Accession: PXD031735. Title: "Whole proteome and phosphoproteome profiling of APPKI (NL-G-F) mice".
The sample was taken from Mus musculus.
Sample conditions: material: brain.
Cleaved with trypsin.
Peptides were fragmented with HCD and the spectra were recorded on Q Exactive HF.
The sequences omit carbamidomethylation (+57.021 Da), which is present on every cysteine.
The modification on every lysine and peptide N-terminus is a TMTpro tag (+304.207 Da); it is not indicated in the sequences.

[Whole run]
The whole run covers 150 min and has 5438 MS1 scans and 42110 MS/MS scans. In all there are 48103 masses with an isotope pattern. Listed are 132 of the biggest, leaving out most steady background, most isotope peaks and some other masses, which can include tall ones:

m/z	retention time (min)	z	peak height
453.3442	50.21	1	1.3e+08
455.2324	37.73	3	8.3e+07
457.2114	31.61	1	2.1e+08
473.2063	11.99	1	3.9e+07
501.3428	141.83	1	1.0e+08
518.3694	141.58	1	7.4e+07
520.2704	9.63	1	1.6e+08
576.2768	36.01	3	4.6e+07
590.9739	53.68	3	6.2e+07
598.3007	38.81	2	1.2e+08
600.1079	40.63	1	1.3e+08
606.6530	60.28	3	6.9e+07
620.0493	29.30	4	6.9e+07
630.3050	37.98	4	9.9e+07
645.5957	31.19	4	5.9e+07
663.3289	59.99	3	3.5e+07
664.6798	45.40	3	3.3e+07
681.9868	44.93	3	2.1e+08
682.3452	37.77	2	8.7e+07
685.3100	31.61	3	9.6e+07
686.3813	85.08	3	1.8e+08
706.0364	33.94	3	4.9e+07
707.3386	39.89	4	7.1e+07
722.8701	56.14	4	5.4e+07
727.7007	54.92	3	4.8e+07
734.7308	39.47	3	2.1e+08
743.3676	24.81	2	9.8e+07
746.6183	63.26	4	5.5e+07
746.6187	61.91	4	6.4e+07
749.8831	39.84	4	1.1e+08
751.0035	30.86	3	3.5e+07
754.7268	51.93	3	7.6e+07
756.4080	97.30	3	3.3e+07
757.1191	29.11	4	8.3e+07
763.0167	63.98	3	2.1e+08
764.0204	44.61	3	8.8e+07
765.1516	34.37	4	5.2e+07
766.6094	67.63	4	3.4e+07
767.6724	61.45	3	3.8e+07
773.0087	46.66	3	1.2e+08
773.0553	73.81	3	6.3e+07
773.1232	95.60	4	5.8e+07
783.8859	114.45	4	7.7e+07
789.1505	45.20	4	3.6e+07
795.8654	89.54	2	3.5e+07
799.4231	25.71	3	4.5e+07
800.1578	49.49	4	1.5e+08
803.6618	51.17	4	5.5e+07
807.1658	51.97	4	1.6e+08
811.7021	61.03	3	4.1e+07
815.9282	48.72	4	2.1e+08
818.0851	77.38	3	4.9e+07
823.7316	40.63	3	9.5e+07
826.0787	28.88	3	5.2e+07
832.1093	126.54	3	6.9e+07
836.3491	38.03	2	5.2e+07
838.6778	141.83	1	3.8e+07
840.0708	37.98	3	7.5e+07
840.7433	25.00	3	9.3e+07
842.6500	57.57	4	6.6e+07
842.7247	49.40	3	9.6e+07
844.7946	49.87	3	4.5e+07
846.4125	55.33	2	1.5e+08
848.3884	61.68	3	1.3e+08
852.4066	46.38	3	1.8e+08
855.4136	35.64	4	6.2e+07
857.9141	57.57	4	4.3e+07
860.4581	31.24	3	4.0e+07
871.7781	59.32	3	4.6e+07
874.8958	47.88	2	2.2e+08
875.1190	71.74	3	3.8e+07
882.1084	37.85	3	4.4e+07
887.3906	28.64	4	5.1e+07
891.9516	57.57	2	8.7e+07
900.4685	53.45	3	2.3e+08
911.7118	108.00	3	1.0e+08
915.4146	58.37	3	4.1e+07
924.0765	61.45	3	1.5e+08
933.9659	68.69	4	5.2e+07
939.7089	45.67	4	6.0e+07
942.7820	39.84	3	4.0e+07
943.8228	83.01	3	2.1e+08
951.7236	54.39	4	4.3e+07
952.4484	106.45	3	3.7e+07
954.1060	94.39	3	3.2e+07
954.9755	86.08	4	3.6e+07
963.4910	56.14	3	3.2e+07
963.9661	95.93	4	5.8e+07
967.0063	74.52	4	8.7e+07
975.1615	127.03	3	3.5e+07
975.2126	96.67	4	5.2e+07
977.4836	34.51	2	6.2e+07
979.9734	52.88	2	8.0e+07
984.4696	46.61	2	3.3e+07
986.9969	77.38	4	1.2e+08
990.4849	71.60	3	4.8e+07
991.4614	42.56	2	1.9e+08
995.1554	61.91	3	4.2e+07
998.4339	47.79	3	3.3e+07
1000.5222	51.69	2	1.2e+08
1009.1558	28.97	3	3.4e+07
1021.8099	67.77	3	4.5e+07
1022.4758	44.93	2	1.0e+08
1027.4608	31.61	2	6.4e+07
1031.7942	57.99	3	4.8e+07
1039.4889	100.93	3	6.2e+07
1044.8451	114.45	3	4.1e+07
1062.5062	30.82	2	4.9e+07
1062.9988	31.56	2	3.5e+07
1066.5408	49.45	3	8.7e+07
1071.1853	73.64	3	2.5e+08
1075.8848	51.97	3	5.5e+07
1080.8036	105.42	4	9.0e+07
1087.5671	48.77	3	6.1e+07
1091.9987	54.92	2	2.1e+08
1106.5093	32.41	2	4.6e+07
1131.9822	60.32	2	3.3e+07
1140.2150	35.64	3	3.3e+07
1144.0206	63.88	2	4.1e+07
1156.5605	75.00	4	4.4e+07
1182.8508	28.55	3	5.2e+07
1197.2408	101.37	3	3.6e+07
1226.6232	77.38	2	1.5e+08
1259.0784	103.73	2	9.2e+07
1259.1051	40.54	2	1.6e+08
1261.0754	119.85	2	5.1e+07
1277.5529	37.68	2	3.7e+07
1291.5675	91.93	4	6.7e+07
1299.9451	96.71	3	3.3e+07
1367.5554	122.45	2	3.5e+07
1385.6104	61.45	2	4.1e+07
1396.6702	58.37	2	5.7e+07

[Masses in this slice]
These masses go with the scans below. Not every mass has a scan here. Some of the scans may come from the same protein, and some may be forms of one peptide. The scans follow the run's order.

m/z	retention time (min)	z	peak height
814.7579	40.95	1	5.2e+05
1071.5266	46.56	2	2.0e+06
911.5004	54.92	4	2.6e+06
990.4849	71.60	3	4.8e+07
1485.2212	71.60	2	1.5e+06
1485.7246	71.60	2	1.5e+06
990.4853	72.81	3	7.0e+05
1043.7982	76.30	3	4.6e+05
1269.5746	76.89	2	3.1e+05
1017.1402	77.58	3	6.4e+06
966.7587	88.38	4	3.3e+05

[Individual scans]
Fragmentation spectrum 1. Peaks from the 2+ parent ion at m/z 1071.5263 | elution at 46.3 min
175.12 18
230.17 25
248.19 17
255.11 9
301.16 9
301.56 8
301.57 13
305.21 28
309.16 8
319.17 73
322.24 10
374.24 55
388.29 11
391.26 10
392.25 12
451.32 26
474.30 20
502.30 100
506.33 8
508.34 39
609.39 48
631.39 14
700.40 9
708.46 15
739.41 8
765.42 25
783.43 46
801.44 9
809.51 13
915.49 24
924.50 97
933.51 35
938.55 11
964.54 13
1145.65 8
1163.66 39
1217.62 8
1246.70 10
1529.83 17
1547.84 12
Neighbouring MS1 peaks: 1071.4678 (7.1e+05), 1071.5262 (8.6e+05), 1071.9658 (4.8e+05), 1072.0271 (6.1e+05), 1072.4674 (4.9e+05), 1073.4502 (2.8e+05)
Fragment matches:
b2-98 502.30
y3 609.39
y8 1163.66
y2 508.34
whole tag 305.21
y1 451.32
y4 708.46
y5 809.51
y6 938.55
y9-98 1246.70
b4-98 700.40
y8-18 1145.65
Likeliest peptide: S[+79.9663]QPTT[+79.9663]PQETVTGK
Reliability: 0.80
Runners-up: SQPT[+79.9663]T[+79.9663]PQETVTGK [0.15]
The peaks do not settle the modification site.

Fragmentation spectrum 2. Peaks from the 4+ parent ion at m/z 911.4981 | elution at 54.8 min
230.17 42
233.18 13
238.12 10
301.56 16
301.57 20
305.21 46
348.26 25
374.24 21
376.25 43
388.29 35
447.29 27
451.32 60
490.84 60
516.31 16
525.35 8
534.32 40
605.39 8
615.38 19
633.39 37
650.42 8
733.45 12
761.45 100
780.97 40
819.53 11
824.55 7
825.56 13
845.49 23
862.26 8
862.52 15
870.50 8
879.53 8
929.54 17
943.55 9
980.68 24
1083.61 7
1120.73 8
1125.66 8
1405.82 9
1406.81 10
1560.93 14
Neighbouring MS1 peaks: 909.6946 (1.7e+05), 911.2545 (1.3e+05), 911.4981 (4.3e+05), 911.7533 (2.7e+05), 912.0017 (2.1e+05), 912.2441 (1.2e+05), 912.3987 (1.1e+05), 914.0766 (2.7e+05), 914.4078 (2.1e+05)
Fragment matches:
b5 761.45
y1 451.32
y3^2+ 490.84
whole tag 305.21
b1 376.25
y9-98^2+ 780.97
b3 534.32
b4 633.39
b2 447.29
a1 348.26
y3 980.68
b12-98^2+ 845.49
b4-18 615.38
b7 929.54
b3-18 516.31
y9-98 1560.93
a5 733.45
b14-98^2+ 943.55
a4 605.39
y4-98^2+ 525.35
y5-98 1120.73
b9-18 1083.61
Likeliest peptide: AASVQPATASKS[+79.9663]PVPSQQAS[+79.9663]PKK isolated at M+1
Reliability: 0.70
Runners-up: AASVQPATAS[+79.9663]KSPVPSQQAS[+79.9663]PKK isolated at M+1 [0.15]; AASVQPAT[+79.9663]ASKSPVPSQQAS[+79.9663]PKK isolated at M+1 [0.15]
The peaks do not settle the modification site.

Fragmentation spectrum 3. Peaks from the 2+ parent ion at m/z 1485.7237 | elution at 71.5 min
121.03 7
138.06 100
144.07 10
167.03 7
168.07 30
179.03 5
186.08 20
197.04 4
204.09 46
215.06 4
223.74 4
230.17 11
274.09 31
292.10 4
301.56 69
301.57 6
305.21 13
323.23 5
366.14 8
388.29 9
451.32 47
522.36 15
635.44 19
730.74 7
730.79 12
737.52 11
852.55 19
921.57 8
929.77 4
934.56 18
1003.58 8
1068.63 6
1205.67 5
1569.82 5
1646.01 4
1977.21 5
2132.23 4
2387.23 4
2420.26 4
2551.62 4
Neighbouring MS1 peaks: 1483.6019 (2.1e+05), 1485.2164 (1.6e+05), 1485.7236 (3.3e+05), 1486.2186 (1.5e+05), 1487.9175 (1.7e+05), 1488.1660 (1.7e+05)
Fragment matches:
y1 451.32
b2 852.55
y3 635.44
y6 934.56
y2 522.36
whole tag 305.21
b1 737.52
y7-18 1003.58
b3-98 921.57
b4-98 1068.63
y9 1205.67
Likeliest peptide: KDS[+79.9663]FSQESS[+79.9663]PSSPSDLAK isolated at M+1
Reliability: 0.35
Runners-up: KDS[+79.9663]FSQES[+79.9663]SPSSPSDLAK isolated at M+1 [0.15]; KDS[+79.9663]FSQESSPSS[+79.9663]PSDLAK isolated at M+1 [0.10]; KDSFSQES[+79.9663]S[+79.9663]PSSPSDLAK isolated at M+1 [0.10]
The peaks do not settle the modification site.

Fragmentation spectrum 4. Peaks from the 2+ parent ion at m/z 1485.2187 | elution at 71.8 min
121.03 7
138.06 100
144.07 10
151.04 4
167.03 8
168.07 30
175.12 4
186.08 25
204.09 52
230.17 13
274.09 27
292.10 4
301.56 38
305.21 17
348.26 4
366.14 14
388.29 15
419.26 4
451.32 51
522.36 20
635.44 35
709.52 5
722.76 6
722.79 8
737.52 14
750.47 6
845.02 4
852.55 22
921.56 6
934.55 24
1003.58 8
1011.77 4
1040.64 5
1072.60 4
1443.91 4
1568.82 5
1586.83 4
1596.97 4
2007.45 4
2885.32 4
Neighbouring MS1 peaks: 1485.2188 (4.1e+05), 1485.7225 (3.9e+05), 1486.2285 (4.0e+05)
Fragment matches:
y1 451.32
y3 635.44
y6 934.55
b2 852.55
y2 522.36
whole tag 305.21
b1 737.52
y7-98 1003.58
y4 750.47
b3-98 921.56
a1 709.52
b9-98 1586.83
Likeliest peptide: KDS[+79.9663]FSQESSPSS[+79.9663]PSDLAK
Reliability: 0.40
Runners-up: KDSFSQESS[+79.9663]PSS[+79.9663]PSDLAK [0.20]; KDSFS[+79.9663]QESSPSS[+79.9663]PSDLAK [0.15]; KDSFSQES[+79.9663]SPSS[+79.9663]PSDLAK [0.15]
The peaks do not settle the modification site.

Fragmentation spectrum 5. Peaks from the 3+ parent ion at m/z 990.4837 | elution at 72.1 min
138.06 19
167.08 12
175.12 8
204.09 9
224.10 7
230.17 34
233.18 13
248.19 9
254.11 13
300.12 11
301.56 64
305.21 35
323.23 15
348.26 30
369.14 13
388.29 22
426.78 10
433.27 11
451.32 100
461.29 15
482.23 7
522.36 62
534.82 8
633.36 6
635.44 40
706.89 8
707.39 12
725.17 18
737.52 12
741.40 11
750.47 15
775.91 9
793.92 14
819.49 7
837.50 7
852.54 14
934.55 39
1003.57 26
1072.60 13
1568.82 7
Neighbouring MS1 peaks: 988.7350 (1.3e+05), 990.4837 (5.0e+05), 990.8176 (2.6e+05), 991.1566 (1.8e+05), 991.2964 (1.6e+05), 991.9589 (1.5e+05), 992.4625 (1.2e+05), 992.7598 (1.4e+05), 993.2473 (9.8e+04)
Fragment matches:
y1 451.32
y2 522.36
y3 635.44
y6 934.55
whole tag 305.21
y7-98 1003.57
y4 750.47
b3-98^2+ 461.29
b9-98^2+ 793.92
b2 852.54
b1 737.52
b7-98^2+ isotope 707.39
int PSD 300.12
b2^2+ 426.78
b4-98^2+ 534.82
b7-98^2+ 706.89
y5 837.50
y5-18 819.49
Likeliest peptide: KDS[+79.9663]FSQESSPSS[+79.9663]PSDLAK
Reliability: 0.95

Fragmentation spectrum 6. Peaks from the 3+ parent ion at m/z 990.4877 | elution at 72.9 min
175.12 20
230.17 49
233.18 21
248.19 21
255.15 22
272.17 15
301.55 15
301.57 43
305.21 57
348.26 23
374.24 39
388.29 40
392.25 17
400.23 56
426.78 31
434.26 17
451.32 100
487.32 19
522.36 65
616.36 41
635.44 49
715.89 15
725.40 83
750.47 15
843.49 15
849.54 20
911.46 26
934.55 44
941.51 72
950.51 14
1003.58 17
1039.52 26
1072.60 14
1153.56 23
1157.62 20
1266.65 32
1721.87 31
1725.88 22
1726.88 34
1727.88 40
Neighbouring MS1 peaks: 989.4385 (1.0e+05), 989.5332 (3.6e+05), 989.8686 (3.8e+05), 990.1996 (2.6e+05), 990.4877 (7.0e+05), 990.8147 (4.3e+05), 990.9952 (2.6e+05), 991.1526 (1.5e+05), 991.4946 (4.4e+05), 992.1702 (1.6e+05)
Same precursor as scan 5. A modification may sit on another residue here, which would move the fragments between the two sites. Shared peaks include that scan's b2^2+, y1, y2, y3, y4 and y6.
Fragment matches:
y1 451.32
y2 522.36
whole tag 305.21
y3 635.44
y6 934.55
b2^2+ 426.78
y7-98 1003.58
y4 750.47
b7^2+ 715.89
Likeliest peptide: KDSFSQESS[+79.9663]PSS[+79.9663]PSDLAK
Reliability: 0.55
Runners-up: KDSFSQESSPS[+79.9663]S[+79.9663]PSDLAK [0.20]; KDSFSQES[+79.9663]SPSS[+79.9663]PSDLAK [0.10]
The peaks do not settle the modification site.

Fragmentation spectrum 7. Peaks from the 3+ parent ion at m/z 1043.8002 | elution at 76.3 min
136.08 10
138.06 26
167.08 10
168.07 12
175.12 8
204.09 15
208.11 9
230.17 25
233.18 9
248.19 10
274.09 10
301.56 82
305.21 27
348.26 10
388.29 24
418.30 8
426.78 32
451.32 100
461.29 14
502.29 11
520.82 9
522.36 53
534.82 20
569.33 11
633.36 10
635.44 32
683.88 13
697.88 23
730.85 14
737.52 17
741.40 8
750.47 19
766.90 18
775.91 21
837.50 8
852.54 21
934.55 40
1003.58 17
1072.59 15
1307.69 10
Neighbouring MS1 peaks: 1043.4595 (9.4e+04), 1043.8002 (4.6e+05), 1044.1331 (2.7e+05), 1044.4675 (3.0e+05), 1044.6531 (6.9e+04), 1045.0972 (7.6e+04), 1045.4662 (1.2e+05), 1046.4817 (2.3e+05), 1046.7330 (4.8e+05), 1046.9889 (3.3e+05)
Fragment matches:
y1 451.32
y2 522.36
y6 934.55
b2^2+ 426.78
y3 635.44
whole tag 305.21
b2 852.54
b4-98^2+ 534.82
y4 750.47
y7-98 1003.58
b1 737.52
b3-98^2+ 461.29
y7-98^2+ 502.29
y5 837.50
Likeliest peptide: KDS[+79.9663]FSQES[+79.9663]S[+79.9663]PSS[+79.9663]PSDLAK
Reliability: 0.35
Runners-up: KDS[+79.9663]FSQESS[+79.9663]PS[+79.9663]S[+79.9663]PSDLAK [0.25]; KDS[+79.9663]FS[+79.9663]QESS[+79.9663]PSS[+79.9663]PSDLAK [0.15]; KDS[+79.9663]FSQES[+79.9663]SPS[+79.9663]S[+79.9663]PSDLAK [0.10]
The peaks do not settle the modification site.

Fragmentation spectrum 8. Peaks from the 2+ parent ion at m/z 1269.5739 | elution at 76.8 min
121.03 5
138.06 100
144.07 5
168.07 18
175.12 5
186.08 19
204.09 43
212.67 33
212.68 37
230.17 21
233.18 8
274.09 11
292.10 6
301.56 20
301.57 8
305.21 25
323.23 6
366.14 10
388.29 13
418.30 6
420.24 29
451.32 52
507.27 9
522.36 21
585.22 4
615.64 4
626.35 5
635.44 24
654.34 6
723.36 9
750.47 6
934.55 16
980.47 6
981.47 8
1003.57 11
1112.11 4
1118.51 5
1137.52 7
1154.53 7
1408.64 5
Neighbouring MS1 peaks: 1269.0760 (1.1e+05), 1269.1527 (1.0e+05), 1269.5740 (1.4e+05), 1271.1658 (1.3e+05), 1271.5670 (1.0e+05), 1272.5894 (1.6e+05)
Fragment matches:
y1 451.32
b1 420.24
whole tag 305.21
y3 635.44
y2 522.36
y6 934.55
y7-98 1003.57
b2 507.27
b4-98 723.36
b6-98 isotope 981.47
b8-98 1154.53
y4 750.47
b6-98 980.47
b3 654.34
a3 626.35
Likeliest peptide: DSFS[+79.9663]QESSPSS[+79.9663]PSDLAK isolated at M+1
Reliability: 0.75
Runners-up: DSFSQESS[+79.9663]PSS[+79.9663]PSDLAK isolated at M+1 [0.10]
The peaks do not settle the modification site.

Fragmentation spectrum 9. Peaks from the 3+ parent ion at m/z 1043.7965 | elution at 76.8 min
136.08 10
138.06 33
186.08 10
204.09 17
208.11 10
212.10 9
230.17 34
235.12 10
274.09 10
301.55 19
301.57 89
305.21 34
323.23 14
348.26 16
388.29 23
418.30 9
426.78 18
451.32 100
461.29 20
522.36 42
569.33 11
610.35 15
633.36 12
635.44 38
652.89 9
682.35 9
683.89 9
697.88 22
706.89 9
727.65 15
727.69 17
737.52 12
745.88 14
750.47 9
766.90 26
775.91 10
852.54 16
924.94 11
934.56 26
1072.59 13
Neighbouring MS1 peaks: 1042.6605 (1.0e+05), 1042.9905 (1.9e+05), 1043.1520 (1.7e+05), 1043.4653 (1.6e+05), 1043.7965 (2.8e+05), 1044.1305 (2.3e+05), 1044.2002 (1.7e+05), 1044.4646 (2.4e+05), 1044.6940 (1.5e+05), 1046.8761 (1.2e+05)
Fragment matches:
y1 451.32
y2 522.36
y3 635.44
whole tag 305.21
y6 934.56
b3-98^2+ 461.29
b2^2+ 426.78
b2 852.54
b1 737.52
y4 750.47
b6-18^2+ 682.35
b7-98^2+ 706.89
Likeliest peptide: KDS[+79.9663]FSQES[+79.9663]S[+79.9663]PSS[+79.9663]PSDLAK
Reliability: 0.25
Runners-up: KDS[+79.9663]FSQESS[+79.9663]PS[+79.9663]S[+79.9663]PSDLAK [0.20]; KDS[+79.9663]FS[+79.9663]QESS[+79.9663]PSS[+79.9663]PSDLAK [0.20]; KDS[+79.9663]FSQES[+79.9663]SPS[+79.9663]S[+79.9663]PSDLAK [0.05]
The peaks do not settle the modification site.

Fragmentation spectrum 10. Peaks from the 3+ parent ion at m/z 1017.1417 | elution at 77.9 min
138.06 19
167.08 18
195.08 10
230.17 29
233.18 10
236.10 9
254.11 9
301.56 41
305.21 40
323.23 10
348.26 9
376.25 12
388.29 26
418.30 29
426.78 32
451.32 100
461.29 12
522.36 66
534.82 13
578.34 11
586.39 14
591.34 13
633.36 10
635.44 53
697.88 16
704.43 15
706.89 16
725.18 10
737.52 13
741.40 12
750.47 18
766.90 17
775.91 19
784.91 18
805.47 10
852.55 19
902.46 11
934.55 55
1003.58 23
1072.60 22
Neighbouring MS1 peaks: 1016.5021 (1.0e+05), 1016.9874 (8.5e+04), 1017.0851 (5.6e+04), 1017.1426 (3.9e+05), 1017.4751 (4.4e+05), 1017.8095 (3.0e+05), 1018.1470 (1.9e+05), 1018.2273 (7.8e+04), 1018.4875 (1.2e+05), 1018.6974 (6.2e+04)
Compared with scan 5, the neutral mass is about 79.97 Da heavier. Shared peaks include that scan's b1, b2, b2^2+, y1, y2, y3, y4 and y6.
Fragment matches:
y1 451.32
y2 522.36
y6 934.55
y3 635.44
whole tag 305.21
b2^2+ 426.78
y7-98 1003.58
b2 852.55
y4 750.47
b7-98^2+ 706.89
b4-98^2+ 534.82
b1 737.52
b3-98^2+ 461.29
b5-98^2+ 578.34
Likeliest peptide: KDS[+79.9663]FSQESS[+79.9663]PSS[+79.9663]PSDLAK
Reliability: 0.60
Runners-up: KDS[+79.9663]FSQESSPS[+79.9663]S[+79.9663]PSDLAK [0.20]; KDS[+79.9663]FSQES[+79.9663]SPSS[+79.9663]PSDLAK [0.15]
The peaks do not settle the modification site.

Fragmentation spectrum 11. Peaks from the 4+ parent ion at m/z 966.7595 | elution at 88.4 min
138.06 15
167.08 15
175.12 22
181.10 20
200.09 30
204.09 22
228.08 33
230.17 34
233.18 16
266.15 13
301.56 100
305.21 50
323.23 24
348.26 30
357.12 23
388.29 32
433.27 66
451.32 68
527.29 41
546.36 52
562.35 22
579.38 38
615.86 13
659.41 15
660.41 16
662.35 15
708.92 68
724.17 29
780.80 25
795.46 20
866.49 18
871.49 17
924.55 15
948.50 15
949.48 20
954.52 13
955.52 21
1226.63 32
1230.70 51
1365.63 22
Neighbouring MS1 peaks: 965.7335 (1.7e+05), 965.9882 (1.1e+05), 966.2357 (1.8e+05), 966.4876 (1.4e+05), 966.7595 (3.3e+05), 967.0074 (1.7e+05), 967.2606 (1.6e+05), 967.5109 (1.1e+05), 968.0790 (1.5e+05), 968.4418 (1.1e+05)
Fragment matches:
b7-98^2+ 708.92
y1 451.32
b1 433.27
b2 546.36
y9 1230.70
whole tag 305.21
y2 579.38
y2-17 562.35
y4 795.46
y5 866.49
int PEK 659.41
int PPA 266.15
y9^2+ 615.86
Likeliest peptide: QIPEKET[+79.9663]PS[+79.9663]IEKT[+79.9663]PPAVATDQK
Reliability: 0.85

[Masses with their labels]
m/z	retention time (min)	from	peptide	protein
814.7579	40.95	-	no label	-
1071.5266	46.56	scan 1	S[+79.9663]QPTT[+79.9663]PQETVTGK (site uncertain)	Pclo
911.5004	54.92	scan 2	AASVQPATASKS[+79.9663]PVPSQQAS[+79.9663]PKK isolated at M+1 (site uncertain)	Pclo
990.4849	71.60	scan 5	KDS[+79.9663]FSQESSPSS[+79.9663]PSDLAK	Pclo
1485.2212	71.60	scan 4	KDS[+79.9663]FSQESSPSS[+79.9663]PSDLAK (site uncertain)	Pclo
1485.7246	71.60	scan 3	KDS[+79.9663]FSQESS[+79.9663]PSSPSDLAK isolated at M+1 (only a guess)	Pclo, if the peptide is right
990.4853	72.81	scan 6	KDSFSQESS[+79.9663]PSS[+79.9663]PSDLAK (site uncertain)	Pclo
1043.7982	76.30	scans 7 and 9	KDS[+79.9663]FSQES[+79.9663]S[+79.9663]PSS[+79.9663]PSDLAK (site uncertain)	Pclo
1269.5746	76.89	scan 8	DSFS[+79.9663]QESSPSS[+79.9663]PSDLAK isolated at M+1 (site uncertain)	Pclo
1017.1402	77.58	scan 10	KDS[+79.9663]FSQESS[+79.9663]PSS[+79.9663]PSDLAK (site uncertain)	Pclo
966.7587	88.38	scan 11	QIPEKET[+79.9663]PS[+79.9663]IEKT[+79.9663]PPAVATDQK	Pclo

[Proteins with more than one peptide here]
- Scans 1, 2, 4, 5, 6, 7, 8, 10 and 11: 5 peptides of Protein piccolo (Pclo, Q9QYX7). These scans cover residues 606-628, 856-868, 1108-1129 and 1330-1347 of its 5068 residues. Scans 3 and 9 may belong here too.